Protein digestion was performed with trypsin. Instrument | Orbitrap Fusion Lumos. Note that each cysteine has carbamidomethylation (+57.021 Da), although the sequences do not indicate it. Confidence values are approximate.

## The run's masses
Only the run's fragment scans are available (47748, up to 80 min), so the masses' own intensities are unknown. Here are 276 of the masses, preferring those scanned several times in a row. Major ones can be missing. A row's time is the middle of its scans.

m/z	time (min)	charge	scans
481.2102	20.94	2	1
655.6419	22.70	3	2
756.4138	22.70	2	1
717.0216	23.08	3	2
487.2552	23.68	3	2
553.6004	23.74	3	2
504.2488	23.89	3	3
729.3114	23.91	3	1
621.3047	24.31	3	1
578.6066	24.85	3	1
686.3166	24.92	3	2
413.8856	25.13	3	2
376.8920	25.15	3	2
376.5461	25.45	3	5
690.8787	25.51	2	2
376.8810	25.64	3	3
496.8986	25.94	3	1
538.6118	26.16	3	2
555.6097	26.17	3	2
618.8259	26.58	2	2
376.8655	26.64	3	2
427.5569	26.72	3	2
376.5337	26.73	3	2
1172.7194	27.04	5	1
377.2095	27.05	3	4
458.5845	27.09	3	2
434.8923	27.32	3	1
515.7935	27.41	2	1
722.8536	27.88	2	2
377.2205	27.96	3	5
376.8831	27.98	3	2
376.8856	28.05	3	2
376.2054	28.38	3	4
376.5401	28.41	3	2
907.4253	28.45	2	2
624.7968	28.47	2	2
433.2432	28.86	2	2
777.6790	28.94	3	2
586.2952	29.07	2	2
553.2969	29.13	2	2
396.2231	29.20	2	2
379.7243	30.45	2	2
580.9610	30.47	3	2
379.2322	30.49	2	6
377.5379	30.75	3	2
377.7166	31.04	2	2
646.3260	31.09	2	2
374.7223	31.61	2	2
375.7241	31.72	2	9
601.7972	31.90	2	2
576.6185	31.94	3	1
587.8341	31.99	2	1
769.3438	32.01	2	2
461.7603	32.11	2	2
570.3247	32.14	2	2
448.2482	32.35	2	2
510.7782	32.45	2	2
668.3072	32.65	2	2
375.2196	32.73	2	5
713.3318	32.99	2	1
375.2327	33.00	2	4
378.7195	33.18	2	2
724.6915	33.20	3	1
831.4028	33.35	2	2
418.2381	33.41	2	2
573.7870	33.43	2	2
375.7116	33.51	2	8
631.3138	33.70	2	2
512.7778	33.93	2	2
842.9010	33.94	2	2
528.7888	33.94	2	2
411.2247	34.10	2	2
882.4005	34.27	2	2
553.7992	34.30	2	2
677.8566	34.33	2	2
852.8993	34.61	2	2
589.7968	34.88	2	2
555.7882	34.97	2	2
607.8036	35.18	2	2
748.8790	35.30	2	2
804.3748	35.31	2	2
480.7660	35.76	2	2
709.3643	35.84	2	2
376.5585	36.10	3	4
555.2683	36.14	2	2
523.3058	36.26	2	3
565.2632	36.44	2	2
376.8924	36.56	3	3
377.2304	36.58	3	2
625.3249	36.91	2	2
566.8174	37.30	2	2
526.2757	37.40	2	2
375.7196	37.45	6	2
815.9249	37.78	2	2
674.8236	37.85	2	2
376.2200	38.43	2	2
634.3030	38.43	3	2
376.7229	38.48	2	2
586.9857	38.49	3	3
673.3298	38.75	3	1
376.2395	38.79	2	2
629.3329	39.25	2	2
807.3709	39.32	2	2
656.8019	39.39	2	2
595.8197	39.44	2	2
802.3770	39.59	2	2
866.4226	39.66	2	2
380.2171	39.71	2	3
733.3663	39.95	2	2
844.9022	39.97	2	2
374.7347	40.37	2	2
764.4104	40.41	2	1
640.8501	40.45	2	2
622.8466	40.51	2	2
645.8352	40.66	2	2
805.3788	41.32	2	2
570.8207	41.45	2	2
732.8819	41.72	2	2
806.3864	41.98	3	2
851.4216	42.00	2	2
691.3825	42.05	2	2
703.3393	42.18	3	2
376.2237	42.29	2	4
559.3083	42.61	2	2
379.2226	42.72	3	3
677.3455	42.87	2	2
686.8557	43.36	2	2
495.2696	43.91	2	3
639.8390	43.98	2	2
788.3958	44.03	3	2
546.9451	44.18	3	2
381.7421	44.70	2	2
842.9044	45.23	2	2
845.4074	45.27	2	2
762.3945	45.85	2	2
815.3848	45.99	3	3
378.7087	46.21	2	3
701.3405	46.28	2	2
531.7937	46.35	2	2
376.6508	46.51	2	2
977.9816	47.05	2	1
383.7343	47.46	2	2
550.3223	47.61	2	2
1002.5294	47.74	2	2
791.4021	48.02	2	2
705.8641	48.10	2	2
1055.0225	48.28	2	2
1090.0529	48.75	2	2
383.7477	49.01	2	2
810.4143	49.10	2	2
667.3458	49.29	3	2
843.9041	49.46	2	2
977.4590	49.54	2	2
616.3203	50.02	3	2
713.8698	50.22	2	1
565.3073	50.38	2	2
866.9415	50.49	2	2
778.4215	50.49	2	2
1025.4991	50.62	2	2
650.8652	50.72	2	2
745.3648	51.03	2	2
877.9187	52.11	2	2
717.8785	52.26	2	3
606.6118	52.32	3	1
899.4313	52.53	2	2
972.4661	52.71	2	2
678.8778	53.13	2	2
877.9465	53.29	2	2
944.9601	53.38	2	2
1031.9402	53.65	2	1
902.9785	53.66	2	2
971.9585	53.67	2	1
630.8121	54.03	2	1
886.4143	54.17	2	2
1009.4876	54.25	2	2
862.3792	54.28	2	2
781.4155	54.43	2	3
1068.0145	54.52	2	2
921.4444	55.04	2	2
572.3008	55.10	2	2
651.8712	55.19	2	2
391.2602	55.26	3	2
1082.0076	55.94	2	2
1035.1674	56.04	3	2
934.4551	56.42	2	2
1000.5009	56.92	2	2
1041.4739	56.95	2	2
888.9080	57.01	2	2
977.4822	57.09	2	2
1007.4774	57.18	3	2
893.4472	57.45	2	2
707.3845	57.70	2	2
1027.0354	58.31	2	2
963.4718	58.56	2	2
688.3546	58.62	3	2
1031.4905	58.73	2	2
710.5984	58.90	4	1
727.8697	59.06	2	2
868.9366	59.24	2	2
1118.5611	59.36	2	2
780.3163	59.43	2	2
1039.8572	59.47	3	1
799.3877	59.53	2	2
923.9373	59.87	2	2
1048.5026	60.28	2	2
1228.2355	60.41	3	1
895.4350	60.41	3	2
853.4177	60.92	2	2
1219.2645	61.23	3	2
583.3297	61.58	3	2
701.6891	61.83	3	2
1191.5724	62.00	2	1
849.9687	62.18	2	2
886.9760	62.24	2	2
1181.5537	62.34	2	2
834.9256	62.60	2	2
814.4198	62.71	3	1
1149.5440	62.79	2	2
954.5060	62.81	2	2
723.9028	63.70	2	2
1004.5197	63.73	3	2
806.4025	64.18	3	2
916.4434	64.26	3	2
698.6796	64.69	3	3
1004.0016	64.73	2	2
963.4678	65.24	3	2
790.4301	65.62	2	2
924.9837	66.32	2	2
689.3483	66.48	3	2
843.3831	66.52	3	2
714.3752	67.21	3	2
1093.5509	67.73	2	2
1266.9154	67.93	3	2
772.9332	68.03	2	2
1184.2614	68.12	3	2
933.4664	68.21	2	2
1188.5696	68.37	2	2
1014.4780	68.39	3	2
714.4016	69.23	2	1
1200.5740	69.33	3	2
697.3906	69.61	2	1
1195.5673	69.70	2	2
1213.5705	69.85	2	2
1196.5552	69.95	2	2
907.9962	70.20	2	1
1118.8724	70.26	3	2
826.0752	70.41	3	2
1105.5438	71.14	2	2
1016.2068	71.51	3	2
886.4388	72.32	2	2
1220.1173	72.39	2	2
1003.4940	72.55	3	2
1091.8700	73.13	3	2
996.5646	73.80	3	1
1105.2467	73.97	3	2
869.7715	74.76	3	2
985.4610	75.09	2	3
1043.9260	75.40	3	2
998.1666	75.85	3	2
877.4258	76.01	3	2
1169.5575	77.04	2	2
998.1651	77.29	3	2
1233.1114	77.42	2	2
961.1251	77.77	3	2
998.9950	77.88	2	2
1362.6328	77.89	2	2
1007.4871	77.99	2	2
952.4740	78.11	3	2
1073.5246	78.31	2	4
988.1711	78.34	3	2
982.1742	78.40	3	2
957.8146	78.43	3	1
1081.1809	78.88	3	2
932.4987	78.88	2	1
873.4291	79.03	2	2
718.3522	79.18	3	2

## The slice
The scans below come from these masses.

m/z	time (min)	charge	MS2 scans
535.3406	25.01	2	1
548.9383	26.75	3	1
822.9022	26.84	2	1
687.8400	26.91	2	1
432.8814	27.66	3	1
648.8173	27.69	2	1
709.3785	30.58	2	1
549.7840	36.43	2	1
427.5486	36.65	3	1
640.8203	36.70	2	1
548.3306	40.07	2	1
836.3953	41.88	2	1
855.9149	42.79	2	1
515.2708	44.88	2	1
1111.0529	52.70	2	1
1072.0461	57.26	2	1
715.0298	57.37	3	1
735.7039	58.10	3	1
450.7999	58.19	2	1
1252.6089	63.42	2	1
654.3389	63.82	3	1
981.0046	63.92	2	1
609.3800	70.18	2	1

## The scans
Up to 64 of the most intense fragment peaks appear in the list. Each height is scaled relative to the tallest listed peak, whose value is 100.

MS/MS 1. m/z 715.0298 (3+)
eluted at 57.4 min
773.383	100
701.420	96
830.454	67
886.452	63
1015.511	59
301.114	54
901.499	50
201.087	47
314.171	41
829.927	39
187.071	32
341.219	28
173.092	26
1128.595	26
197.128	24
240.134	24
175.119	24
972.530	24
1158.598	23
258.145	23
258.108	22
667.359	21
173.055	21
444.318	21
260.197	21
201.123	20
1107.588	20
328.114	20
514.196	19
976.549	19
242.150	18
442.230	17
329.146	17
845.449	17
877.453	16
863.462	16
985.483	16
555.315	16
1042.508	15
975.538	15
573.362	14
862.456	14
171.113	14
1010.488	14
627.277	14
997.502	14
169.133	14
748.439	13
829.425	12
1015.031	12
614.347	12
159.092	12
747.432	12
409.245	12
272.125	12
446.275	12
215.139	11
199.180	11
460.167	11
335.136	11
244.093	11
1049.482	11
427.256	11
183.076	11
Shortlist: {"EAIIQSEDVGEAAEGAEALIK": "99%"}
Peak assignments: a2 (173.092); b2-18 (183.076); b2 (201.087); int. GEA (258.108); y2 (260.197); int. DVG (272.125); b3 (314.171); int. GEAA (329.146); b4-18 (409.245); b4 (427.256); y4 (444.318); int. QSED (460.167); b5 (555.315); y5 (573.362); y7 (701.420); y8 (830.454); y9 (901.499); y10 (972.530); b9 (985.483); b10 (1042.508); y12 (1158.598)

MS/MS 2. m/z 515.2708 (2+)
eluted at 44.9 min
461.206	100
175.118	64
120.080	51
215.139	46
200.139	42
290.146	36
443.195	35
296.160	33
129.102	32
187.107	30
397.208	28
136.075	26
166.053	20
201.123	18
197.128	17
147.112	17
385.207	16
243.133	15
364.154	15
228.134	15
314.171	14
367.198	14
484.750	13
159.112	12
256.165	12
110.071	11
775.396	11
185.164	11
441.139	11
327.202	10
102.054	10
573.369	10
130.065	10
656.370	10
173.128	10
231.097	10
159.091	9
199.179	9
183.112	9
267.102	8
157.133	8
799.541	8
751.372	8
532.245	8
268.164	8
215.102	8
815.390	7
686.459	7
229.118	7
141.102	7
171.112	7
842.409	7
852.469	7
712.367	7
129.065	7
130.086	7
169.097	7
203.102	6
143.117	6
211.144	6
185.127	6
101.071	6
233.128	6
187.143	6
Shortlist: {"EIAALAPPTM[Oxidation]": "99%"}
Peak assignments: a1 (102.054); y1 (166.053); y2-64 (203.102); a2 (215.139); b2 (243.133); int. IAA (256.165); y2 (267.102); b3-18 (296.160); b3 (314.171); int. AALA (327.202); y3 (364.154); b4-18 (367.198); b4 (385.207); y4-64 (397.208); y4-18 (443.195); y4 (461.206); y5 (532.245)

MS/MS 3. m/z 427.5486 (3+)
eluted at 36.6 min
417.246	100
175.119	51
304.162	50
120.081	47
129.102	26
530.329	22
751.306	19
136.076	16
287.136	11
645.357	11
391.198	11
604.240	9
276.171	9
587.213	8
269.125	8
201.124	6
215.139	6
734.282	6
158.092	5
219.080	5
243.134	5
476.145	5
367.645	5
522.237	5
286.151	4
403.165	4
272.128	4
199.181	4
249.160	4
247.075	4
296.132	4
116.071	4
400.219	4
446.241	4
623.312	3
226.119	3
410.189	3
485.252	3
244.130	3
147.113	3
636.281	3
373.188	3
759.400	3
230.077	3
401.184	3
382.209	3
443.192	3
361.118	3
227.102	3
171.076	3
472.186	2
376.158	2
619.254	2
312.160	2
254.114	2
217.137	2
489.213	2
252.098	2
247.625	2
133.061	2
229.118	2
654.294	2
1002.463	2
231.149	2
Shortlist: {"FKDMNDIIER": "98%"}
Peak assignments: immonium F (120.081); y1-17 (158.092); y1 (175.119); int. DI-28 (201.124); int. IE-28 (215.139); int. DM-28 (219.080); int. DI (229.118); int. ND (230.077); int. IE (243.134); int. KD (244.130); int. DM (247.075); b2 (276.171); y2-18 (286.151); y2-17 (287.136); y2 (304.162); int. DMN (361.118); b6-17(2+) (367.645); b3-18 (373.188); b6(2+) (376.158); b3 (391.198); y3-17 (400.219); y3 (417.246); int. DMND (476.145); int. KDMN (489.213); b4 (522.237); y4 (530.329); b5-17 (619.254); b5 (636.281); y5 (645.357); b6-17 (734.282); b6 (751.306); y6 (759.400)

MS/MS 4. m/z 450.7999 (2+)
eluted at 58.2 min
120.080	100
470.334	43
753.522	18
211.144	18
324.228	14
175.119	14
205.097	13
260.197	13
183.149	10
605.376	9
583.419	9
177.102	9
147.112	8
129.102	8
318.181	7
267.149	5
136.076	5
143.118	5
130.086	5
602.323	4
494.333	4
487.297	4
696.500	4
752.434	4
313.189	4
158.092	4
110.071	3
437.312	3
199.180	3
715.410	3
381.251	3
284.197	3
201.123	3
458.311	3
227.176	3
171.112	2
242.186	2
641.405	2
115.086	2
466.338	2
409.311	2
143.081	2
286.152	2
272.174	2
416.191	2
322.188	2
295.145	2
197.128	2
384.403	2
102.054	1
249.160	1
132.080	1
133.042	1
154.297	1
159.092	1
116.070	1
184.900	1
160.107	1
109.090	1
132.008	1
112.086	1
Shortlist: {"FGLLPLLK": "99%"}
Peak assignments: immonium F (120.080); y1-18 (129.102); y1-17 (130.086); int. GL-28 (143.118); y1 (147.112); int. GL (171.112); a2 (177.102); int. LP-28 (183.149); int. LL-28 (199.180); b2 (205.097); int. LP (211.144); int. LL (227.176); y2-18 (242.186); y2 (260.197); int. GLL (284.197); b3 (318.181); int. LLP (324.228); int. GLLP (381.251); int. LLPL (437.312); y4 (470.334); y5 (583.419); b6 (641.405); y6 (696.500); y7 (753.522)

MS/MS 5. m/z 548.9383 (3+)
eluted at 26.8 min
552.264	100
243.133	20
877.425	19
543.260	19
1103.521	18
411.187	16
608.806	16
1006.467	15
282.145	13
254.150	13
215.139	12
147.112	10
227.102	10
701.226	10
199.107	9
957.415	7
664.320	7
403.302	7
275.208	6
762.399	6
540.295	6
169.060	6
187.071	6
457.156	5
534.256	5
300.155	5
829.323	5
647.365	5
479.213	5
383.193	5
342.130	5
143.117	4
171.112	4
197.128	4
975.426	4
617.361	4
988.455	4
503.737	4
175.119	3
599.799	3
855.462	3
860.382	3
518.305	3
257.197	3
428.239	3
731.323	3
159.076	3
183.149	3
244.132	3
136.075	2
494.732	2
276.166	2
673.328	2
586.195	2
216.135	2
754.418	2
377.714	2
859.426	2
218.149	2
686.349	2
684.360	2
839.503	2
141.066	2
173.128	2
Shortlist: {"EGLELPEDEDDKKK": "99%"}
Peak assignments: int. GL-28 (143.117); y1 (147.112); a2 (159.076); b2-18 (169.060); int. GL (171.112); b2 (187.071); int. PE-28 (199.107); int. LE-28 (215.139); int. PE (227.102); int. LE (243.133); y2-18 (257.197); y2 (275.208); b3-18 (282.145); b3 (300.155); int. PED (342.130); y3 (403.302); b4-18 (411.187); y8-18(2+) (494.732); y8(2+) (503.737); parent-17(3+) (543.260); y9(2+) (552.264); int. PEDED (586.195); y10-18(2+) (599.799); y10(2+) (608.806); y11-18(2+) (664.320); y11(2+) (673.328); int. PEDEDD (701.226); y6 (762.399); y7 (877.425); y8-18 (988.455); y8 (1006.467); y9 (1103.521)

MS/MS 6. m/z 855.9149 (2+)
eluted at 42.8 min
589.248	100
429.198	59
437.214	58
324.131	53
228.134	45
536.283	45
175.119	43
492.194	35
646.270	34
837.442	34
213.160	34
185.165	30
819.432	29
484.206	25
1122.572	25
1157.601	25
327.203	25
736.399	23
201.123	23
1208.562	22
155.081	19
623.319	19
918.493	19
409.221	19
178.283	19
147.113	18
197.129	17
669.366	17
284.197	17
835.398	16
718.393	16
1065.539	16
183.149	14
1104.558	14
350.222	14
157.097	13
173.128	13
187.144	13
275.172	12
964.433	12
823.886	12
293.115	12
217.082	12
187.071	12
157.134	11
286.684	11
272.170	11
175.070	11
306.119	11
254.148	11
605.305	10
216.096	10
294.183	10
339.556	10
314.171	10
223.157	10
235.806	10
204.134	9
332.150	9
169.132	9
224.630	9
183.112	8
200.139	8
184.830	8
Shortlist: {"GEHLVSLTVEGPPSSDS": "99%"}
Peak assignments: int. GP (155.081); int. SL-28 (173.128); int. SS (175.070); int. SL-18 (183.112); int. LV-28 (185.165); b2 (187.071); int. SL (201.123); int. LV (213.160); b3-18 (306.119); b3 (324.131); a4 (409.221); b4 (437.214); int. PPSSD (484.206); y5 (492.194); b5 (536.283); y6 (589.248); b6-18 (605.305); b6 (623.319); y7 (646.270); b7-18 (718.393); b7 (736.399); b8-18 (819.432); b8 (837.442); b9-18 (918.493); b11-18 (1104.558); b11 (1122.572)

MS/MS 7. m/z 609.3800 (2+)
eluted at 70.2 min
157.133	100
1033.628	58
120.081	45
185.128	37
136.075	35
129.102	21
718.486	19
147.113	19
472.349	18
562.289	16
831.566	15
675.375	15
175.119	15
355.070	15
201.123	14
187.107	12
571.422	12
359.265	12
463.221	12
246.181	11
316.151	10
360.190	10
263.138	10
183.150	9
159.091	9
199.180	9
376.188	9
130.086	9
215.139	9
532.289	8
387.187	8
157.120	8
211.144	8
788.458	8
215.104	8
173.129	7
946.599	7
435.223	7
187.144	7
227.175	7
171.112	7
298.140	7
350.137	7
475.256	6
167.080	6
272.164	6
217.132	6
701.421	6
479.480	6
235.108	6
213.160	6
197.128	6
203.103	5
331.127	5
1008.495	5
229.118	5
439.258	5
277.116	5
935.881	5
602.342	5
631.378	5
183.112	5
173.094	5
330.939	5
Shortlist: {"ALSDLFVLLVK": "99%"}
Peak assignments: immonium F (120.081); y1-18 (129.102); y1-17 (130.086); y1 (147.113); a2 (157.133); int. LS-28 (173.129); int. LS-18 (183.112); b2 (185.128); int. LL-28 (199.180); int. LS (201.123); int. VL (213.160); int. LL (227.175); int. DL (229.118); y2 (246.181); b3 (272.164); int. LSD-18 (298.140); int. LSD (316.151); y3 (359.265); int. DLF (376.188); b4 (387.187); int. SDLF (463.221); y4 (472.349); int. DLFV (475.256); y5 (571.422); y6 (718.486); y7 (831.566); y8 (946.599); y9 (1033.628)

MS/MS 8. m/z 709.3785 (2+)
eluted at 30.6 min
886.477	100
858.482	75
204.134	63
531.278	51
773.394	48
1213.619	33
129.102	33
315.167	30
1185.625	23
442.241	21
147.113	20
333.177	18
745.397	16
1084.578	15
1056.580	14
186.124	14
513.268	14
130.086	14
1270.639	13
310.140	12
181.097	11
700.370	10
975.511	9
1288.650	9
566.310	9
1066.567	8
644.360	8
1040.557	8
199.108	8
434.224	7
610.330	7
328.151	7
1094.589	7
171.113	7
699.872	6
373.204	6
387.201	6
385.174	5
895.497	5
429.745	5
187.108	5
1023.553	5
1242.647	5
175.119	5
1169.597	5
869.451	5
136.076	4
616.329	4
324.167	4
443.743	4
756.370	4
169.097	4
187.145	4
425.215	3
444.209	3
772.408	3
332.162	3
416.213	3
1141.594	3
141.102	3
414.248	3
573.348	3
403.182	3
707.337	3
Shortlist: {"SVHAQHLIEEVR": "95%"}
Peak assignments: b2-18 (169.097); y1 (175.119); b2 (187.108); b3 (324.167); b7(2+) (387.201); b8(2+) (443.743); y10(2+) (616.329); parent-18(2+) (700.370); b7-17 (756.370); b7 (773.394); b8-17 (869.451); b8 (886.477); y7 (895.497); y8 (1023.553); y9 (1094.589)

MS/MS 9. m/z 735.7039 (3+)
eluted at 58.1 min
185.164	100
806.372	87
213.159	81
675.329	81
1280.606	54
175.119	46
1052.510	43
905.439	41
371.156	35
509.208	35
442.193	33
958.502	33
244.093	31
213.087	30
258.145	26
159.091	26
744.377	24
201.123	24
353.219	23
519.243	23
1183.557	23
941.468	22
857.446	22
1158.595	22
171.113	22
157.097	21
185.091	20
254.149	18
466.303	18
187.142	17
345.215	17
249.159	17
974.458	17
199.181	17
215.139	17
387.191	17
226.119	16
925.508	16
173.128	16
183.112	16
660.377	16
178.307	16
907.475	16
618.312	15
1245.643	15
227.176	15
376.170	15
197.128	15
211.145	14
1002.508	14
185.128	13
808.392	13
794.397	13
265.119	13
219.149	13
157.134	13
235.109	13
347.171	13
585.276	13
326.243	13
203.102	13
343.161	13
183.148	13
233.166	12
Shortlist: {"VIISAPSADAPMFVMGVNED[Methyl]K": "75%", "VIISAPSADAPMFVMGVNE[Methyl]DK": "10%"}
Localization is not certain.
Peak assignments, assuming the first: int. GV (157.097); int. IS-28 (173.128); int. IS-18 (183.112); int. PS (185.091); a2 (185.164); int. II-28 (199.181); int. IS (201.123); y3(2+) (203.102); b2 (213.159); int. II (227.176); int. NE (244.093); y2-18 (258.145); b3 (326.243); int. VNE (343.161); int. PSAD (371.156); int. PMF (376.170); y3-18 (387.191); int. PSADA (442.193); b5-18 (466.303); y4 (519.243); y5 (618.312); y6 (675.329); y7 (806.372); y8 (905.439); b10-18 (907.475); b10 (925.508); y9 (1052.510); y10 (1183.557); y11 (1280.606)

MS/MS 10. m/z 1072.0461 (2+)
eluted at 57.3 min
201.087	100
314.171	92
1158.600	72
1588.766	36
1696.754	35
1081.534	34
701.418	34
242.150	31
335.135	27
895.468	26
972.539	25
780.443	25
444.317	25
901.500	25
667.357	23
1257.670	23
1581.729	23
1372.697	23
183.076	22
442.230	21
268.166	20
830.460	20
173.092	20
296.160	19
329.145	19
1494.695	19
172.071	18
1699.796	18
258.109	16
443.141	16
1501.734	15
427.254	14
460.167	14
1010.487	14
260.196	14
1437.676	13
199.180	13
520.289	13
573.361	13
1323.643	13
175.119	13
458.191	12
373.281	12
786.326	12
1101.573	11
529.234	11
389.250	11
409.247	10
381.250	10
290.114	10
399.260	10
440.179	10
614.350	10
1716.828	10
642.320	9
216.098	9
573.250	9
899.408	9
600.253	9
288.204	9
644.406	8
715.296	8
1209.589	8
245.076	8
The same neutral mass as scan 1, in a different charge state and at about the same time. The peaks in common include scan 1's y2, y4, y5, y7, y8, y9, y10 and y12.
Shortlist: {"EAIIQSEDVGEAAEGAEALIK": "99%"}
Peak assignments: a2 (173.092); b2-18 (183.076); b2 (201.087); int. QS (216.098); int. IQ (242.150); int. ED (245.076); int. GEA (258.109); y2 (260.196); b3-18 (296.160); b3 (314.171); int. GEAA (329.145); y3 (373.281); a4 (399.260); b4-18 (409.247); b4 (427.254); y4 (444.317); int. QSED (460.167); y5 (573.361); y7 (701.418); y8 (830.460); y9 (901.500); y10 (972.539); y11 (1101.573); y12 (1158.600); y13 (1257.670); y14 (1372.697); y15 (1501.734); y16 (1588.766); y17 (1716.828)

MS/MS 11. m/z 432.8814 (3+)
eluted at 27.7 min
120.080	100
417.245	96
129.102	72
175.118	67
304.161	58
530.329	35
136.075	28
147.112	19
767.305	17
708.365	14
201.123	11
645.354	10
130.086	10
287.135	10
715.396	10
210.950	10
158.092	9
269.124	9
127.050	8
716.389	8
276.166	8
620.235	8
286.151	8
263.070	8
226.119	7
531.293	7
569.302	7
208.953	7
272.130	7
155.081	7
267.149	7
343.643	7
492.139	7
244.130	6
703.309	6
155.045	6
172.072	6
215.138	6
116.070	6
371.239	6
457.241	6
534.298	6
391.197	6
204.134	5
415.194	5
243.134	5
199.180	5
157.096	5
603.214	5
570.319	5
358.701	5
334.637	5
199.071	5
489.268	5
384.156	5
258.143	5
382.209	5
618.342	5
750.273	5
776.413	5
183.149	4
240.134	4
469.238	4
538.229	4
Relative to scan 3, the neutral mass is about 16.00 Da heavier. The peaks in common include scan 3's b2, b3, y1, y2, y3, y4 and y5. Shifted by that mass, divided by the ion's charge: scan 3's b4 to 538.229, b6 to 767.305, b6(2+) to 384.156.
Shortlist: {"FKDM[Oxidation]NDIIER": "98%"}
Peak assignments: immonium F (120.080); y1-17 (158.092); y1 (175.118); int. IE-28 (215.138); int. IE (243.134); int. KD (244.130); int. DM[Oxidation] (263.070); b2 (276.166); y2-18 (286.151); y2-17 (287.135); y2 (304.161); b6(2+) (384.156); b3 (391.197); y3 (417.245); int. DM[Oxidation]ND (492.139); y4 (530.329); b4 (538.229); y5 (645.354); b6-17 (750.273); b6 (767.305)

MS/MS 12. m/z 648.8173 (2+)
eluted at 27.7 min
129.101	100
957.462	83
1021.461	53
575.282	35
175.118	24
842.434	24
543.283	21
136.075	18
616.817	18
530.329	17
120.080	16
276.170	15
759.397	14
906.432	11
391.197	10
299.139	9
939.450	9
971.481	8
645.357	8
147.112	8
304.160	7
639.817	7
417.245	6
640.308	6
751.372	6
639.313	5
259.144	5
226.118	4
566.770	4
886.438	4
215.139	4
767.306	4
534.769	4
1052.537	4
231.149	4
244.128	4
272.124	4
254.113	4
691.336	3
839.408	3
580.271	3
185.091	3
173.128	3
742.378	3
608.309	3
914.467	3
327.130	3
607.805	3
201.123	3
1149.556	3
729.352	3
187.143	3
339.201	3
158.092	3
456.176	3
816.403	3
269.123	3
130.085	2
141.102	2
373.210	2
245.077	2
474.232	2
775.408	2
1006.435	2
Same neutral mass as scan 11, in a different charge state and at about the same time. The peaks in common include that scan's b2, b3, b6, y1, y2, y3, y4 and y5.
Shortlist: {"FKDM[Oxidation]NDIIER": "99%"}
Peak assignments: immonium F (120.080); y1-17 (158.092); y1 (175.118); b2-17 (259.144); b2 (276.170); y2 (304.160); b3 (391.197); y3 (417.245); b4-64 (474.232); y4 (530.329); y9-64(2+) (543.283); y9-17(2+) (566.770); y9(2+) (575.282); parent-64(2+) (616.817); parent-17(2+) (640.308); y5 (645.357); y6-17 (742.378); y6 (759.397); b6 (767.306); y7-64 (842.434); y7 (906.432); y8-64 (957.462); y8 (1021.461); y9 (1149.556)

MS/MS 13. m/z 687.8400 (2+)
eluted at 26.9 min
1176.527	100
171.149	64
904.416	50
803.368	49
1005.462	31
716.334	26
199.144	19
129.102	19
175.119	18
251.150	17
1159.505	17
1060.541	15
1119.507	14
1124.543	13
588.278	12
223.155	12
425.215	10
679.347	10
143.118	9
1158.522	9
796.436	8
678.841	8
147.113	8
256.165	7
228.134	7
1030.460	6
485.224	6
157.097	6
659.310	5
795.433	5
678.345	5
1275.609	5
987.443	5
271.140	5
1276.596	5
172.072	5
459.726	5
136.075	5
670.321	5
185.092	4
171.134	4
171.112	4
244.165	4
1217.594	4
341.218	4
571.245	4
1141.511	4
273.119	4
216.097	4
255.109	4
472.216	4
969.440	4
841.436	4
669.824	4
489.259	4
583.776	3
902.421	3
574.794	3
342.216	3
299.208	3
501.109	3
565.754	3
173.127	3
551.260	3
Shortlist: {"VVGNTTSGAYSYR": "99%"}
Peak assignments: int. VG-28 (129.102); immonium Y (136.075); int. VG (157.097); a2 (171.149); int. GN (172.072); y1 (175.119); b2 (199.144); int. NT (216.097); int. GNT-18 (255.109); b3 (256.165); int. VGN (271.140); int. GNT (273.119); y3 (425.215); y4-17 (571.245); y4 (588.278); y5 (659.310); y6 (716.334); y7 (803.368); y8 (904.416); y9-18 (987.443); y9 (1005.462); y10 (1119.507); y11-18 (1158.522); y11-17 (1159.505); y11 (1176.527)

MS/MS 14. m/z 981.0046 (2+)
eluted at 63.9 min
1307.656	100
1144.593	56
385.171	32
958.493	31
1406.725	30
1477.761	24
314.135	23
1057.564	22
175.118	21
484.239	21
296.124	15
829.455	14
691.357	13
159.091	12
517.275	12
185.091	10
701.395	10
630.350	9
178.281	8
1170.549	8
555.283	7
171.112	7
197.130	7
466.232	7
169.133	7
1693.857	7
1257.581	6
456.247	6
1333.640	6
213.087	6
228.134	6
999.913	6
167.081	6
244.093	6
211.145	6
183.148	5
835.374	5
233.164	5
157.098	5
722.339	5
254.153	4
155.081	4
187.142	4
Shortlist: {"VAPSEAVYSVEQAIAAAER": "99%"}
Peak assignments: int. PS-28 (157.098); int. PS-18 (167.081); b2 (171.112); y1 (175.118); int. PS (185.091); int. PSE-18 (296.124); int. PSE (314.135); int. APSE (385.171); a5 (456.247); b5-18 (466.232); b5 (484.239); y5 (517.275); b6 (555.283); y6 (630.350); y7 (701.395); y8 (829.455); y9 (958.493); y10 (1057.564); y11 (1144.593); y12 (1307.656); y13 (1406.725); y14 (1477.761); y16 (1693.857)

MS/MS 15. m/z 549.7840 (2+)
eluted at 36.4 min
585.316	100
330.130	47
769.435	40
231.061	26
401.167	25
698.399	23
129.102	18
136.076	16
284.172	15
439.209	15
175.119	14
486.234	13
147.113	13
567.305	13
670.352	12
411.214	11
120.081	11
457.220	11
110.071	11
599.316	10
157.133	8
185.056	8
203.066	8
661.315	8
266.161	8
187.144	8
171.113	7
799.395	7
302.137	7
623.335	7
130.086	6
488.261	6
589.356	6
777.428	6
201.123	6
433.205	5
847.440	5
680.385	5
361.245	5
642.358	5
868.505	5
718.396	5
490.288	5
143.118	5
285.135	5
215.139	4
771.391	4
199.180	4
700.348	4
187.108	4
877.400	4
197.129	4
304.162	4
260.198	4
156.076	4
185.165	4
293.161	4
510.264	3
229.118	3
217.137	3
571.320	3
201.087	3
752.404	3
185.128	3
Shortlist: {"DDVALPGFHK": "99%"}
Peak assignments: immonium H (110.071); immonium F (120.081); y1-18 (129.102); y1-17 (130.086); int. VA-28 (143.118); y1 (147.113); int. AL-28 (157.133); int. VA (171.113); int. AL (185.128); a2 (203.066); b2 (231.061); y2-18 (266.161); y2 (284.172); int. FH (285.135); y5(2+) (293.161); a3 (302.137); b3 (330.130); b4 (401.167); int. PGFH (439.209); y4 (488.261); y5 (585.316); y6 (698.399); y7-17 (752.404); y7 (769.435); y8 (868.505)

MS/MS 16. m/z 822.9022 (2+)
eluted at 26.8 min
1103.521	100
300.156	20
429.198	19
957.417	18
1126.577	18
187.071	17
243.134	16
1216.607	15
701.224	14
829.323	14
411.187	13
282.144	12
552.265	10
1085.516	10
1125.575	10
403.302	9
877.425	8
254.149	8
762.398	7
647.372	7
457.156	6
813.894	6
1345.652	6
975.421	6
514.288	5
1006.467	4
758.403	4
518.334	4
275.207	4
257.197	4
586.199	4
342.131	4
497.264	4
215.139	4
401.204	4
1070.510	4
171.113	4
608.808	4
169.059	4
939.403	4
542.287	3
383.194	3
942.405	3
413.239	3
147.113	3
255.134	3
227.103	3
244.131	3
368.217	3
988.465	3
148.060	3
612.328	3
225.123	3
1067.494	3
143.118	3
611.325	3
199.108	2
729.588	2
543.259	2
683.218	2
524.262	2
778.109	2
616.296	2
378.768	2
Same neutral mass as scan 5, in a different charge state and at about the same time. The peaks in common include that scan's y2, y3, y6, y7, y8, y9, y9(2+) and y10(2+).
Shortlist: {"EGLELPEDEDDKKK": "98%"}
Peak assignments: int. GL-28 (143.118); y1 (147.113); b2-18 (169.059); int. GL (171.113); b2 (187.071); int. PE-28 (199.108); int. LE-28 (215.139); int. LE-18 (225.123); int. PE (227.103); int. LE (243.134); int. DK (244.131); y2-18 (257.197); y2 (275.207); b3-18 (282.144); b3 (300.156); int. PED (342.131); a4 (401.204); y3 (403.302); b4-18 (411.187); int. GLEL (413.239); b4 (429.198); a5 (514.288); y4 (518.334); b5 (542.287); y9-18(2+) (543.259); y9(2+) (552.265); int. PEDED (586.199); y10(2+) (608.808); int. PEDEDD (701.224); y6 (762.398); parent-18(2+) (813.894); y7 (877.425); y8-18 (988.465); y8 (1006.467); y9-18 (1085.516); y9 (1103.521); y10 (1216.607); y11 (1345.652)

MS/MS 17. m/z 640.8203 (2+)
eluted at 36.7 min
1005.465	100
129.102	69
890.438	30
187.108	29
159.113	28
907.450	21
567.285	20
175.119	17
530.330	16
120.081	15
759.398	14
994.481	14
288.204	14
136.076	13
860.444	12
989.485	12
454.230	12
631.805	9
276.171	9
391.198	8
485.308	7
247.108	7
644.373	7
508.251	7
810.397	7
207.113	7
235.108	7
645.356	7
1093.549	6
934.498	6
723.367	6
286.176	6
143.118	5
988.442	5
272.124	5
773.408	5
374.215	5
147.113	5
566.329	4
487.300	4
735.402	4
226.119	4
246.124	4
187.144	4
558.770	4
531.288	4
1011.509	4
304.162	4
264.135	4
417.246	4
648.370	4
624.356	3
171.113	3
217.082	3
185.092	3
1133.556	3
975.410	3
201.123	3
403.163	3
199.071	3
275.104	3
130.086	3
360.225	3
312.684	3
Same neutral mass as scan 3, at another charge and at about the same time. Shared peaks include that scan's b2, b3, y1, y2, y3, y4, y5 and y6.
Shortlist: {"FKDMNDIIER": "99%"}
Peak assignments: immonium F (120.081); y1 (175.119); b2 (276.171); y2 (304.162); b3 (391.198); y3 (417.246); y4 (530.330); y9-17(2+) (558.770); y9(2+) (567.285); y5 (645.356); y6 (759.398); y7 (890.438); y8-17 (988.442); y8 (1005.465); y9 (1133.556)

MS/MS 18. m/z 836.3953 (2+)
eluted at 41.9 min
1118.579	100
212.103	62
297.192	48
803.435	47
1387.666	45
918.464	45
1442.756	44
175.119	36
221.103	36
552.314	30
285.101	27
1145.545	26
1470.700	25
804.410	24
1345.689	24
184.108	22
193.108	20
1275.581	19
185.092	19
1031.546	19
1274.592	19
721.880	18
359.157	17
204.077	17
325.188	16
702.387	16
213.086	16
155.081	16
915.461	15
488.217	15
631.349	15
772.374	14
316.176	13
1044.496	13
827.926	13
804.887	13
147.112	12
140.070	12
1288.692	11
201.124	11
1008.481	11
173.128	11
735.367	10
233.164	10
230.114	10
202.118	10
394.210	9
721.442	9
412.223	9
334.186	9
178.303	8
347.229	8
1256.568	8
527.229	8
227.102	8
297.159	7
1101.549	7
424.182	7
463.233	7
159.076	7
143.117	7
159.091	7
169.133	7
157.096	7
Shortlist: {"HMKETEFTDYTLR picked at isotope +1": "90%"}
Peak assignments: y1 (175.119); y4 (552.314); y7 (915.461); y8 (1044.496); y9 (1145.545); y10-18 (1256.568); y10 (1274.592)

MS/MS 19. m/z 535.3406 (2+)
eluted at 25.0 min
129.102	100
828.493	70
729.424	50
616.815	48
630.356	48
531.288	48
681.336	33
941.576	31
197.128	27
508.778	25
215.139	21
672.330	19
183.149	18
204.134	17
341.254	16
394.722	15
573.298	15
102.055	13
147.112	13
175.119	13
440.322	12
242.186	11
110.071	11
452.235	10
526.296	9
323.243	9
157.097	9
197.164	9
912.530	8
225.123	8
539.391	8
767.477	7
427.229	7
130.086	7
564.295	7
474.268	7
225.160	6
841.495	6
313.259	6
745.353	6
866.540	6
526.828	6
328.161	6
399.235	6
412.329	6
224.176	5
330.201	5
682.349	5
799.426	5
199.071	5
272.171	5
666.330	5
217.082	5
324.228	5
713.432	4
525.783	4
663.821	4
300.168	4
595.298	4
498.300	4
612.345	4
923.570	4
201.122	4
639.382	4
Shortlist: {"KLVVVGGGGVGK": "99%"}
Peak assignments: y1-18 (129.102); y1-17 (130.086); y1 (147.112); int. VG (157.097); y2 (204.134); b2-18 (224.176); b2-17 (225.160); b2 (242.186); a3 (313.259); b3-18 (323.243); b3-17 (324.228); b3 (341.254); a4 (412.329); b4 (440.322); y6 (474.268); parent-17(2+) (526.828); y7 (531.288); b5 (539.391); y8 (630.356); y9 (729.424); b9 (767.477); y10 (828.493); b10 (866.540); b11 (923.570); y11 (941.576)

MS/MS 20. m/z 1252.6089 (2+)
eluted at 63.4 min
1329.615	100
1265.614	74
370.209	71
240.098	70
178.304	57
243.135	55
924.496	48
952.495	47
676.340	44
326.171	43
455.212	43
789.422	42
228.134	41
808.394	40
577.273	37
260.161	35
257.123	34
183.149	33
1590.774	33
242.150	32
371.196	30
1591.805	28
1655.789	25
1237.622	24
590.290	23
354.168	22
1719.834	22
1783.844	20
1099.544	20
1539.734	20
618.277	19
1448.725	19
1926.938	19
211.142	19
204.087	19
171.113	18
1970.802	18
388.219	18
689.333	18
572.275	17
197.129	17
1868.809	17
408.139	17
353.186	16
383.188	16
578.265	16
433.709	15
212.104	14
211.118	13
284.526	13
Shortlist: {"SRGFEVLYM[Oxidation]TEPIDEYAVQQL": "99%"}
Peak assignments: y2-18 (242.150); y2-17 (243.135); y2 (260.161); int. PID (326.171); y3-18 (370.209); y3-17 (371.196); y3 (388.219); int. DEY (408.139); int. EPID (455.212); b5 (577.273); int. PIDEY (618.277); b6 (676.340); b7 (789.422); a8 (924.496); b8 (952.495); b9 (1099.544); b11-64 (1265.614); b11 (1329.615); b13 (1539.734); b14-64 (1590.774); b15 (1783.844)

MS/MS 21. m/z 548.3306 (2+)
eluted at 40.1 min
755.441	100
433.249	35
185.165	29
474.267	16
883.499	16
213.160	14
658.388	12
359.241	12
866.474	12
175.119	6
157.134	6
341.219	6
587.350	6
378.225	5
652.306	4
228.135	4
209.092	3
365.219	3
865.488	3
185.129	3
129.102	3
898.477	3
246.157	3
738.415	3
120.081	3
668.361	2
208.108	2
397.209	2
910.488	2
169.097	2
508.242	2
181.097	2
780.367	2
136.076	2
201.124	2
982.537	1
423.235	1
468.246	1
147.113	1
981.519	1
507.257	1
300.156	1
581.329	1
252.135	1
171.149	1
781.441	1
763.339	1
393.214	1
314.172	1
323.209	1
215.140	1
Shortlist: {"LVQPAIDLAR": "99%"}
Peak assignments: int. AI-28 (157.134); int. PA (169.097); y1 (175.119); int. AI (185.129); a2 (185.165); b2 (213.160); int. VQ (228.135); y2 (246.157); int. AID (300.156); b3-18 (323.209); b3 (341.219); y3 (359.241); y7(2+) (378.225); int. PAID (397.209); y8-18(2+) (433.249); y4 (474.267); int. PAIDLA (581.329); y5 (587.350); y6 (658.388); y7-17 (738.415); y7 (755.441); y8-18 (865.488); y8-17 (866.474); y8 (883.499)

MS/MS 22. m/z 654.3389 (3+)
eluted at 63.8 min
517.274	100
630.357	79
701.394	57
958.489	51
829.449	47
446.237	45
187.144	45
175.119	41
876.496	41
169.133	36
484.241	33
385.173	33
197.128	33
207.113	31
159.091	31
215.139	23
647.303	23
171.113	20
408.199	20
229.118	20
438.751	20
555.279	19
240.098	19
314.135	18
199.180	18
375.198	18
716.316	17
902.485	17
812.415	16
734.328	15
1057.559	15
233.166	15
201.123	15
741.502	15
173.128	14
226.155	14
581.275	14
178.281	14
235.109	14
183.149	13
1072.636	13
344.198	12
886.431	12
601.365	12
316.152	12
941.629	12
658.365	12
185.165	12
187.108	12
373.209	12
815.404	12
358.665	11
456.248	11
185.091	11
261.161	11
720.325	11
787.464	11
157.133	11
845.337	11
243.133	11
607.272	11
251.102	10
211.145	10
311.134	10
The same neutral mass as scan 14, at another charge and at about the same time. Shared peaks include scan 14's b6, y1, y5, y6, y7, y8, y9 and y10.
Shortlist: {"VAPSEAVYSVEQAIAAAER": "99%"}
Peak assignments: b2 (171.113); y1 (175.119); int. PSE (314.135); int. SVE (316.152); y3 (375.198); int. APSE (385.173); y4 (446.237); a5 (456.248); b5 (484.241); y5 (517.274); b6 (555.279); y6 (630.357); int. PSEAVY (647.303); y7 (701.394); y8-17 (812.415); y8 (829.449); b9-18 (886.431); y9 (958.489); y10 (1057.559)

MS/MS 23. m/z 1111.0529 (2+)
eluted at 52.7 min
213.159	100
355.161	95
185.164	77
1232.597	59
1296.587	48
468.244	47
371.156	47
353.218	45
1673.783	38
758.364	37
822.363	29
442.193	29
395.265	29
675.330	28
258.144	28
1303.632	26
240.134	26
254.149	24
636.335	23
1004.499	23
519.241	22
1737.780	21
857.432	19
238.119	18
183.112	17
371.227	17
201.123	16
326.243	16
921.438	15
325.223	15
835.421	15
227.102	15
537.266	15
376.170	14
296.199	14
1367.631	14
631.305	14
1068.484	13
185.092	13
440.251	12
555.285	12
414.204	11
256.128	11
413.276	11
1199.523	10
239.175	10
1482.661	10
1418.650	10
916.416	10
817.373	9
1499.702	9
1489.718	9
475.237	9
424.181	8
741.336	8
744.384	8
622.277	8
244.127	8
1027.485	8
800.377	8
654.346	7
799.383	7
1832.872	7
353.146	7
Shortlist: {"VIISAPSADAPMFVM[Oxidation]GVNED[Methyl]K": "60%", "VIISAPSADAPMFVM[Oxidation]GVNE[Methyl]DK": "25%"}
Localization is not certain.
Peak assignments, assuming the first: a2 (185.164); b2 (213.159); int. SAP-18 (238.119); int. SAP (256.128); y2-18 (258.144); b3 (326.243); int. ADAP (355.161); int. PSAD (371.156); int. PMF (376.170); b4-18 (395.265); b4 (413.276); int. PSADA (442.193); int. PMFV (475.237); y4 (519.241); y6 (675.330); y7-64 (758.364); y7 (822.363); y8-64 (857.432); y8 (921.438); y9-64 (1004.499); y11-64 (1232.597); y11 (1296.587); y12-64 (1303.632); y12 (1367.631); y13-64 (1418.650); y13 (1482.661); y16-64 (1673.783); y16 (1737.780)

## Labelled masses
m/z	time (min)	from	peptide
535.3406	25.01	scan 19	KLVVVGGGGVGK
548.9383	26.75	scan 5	EGLELPEDEDDKKK
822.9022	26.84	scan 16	EGLELPEDEDDKKK
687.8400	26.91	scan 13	VVGNTTSGAYSYR
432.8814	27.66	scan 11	FKDM[Oxidation]NDIIER
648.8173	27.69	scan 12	FKDM[Oxidation]NDIIER
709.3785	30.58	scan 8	SVHAQHLIEEVR
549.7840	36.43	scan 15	DDVALPGFHK
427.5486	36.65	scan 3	FKDMNDIIER
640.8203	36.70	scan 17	FKDMNDIIER
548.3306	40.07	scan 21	LVQPAIDLAR
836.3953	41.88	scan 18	HMKETEFTDYTLR picked at isotope +1
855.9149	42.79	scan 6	GEHLVSLTVEGPPSSDS
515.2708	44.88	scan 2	EIAALAPPTM[Oxidation]
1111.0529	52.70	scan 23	VIISAPSADAPMFVM[Oxidation]GVNED[Methyl]K (site uncertain)
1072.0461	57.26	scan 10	EAIIQSEDVGEAAEGAEALIK
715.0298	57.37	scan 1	EAIIQSEDVGEAAEGAEALIK
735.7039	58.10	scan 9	VIISAPSADAPMFVMGVNED[Methyl]K (site uncertain)
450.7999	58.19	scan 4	FGLLPLLK
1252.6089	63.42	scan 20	SRGFEVLYM[Oxidation]TEPIDEYAVQQL
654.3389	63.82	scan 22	VAPSEAVYSVEQAIAAAER
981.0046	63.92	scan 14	VAPSEAVYSVEQAIAAAER
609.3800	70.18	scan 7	ALSDLFVLLVK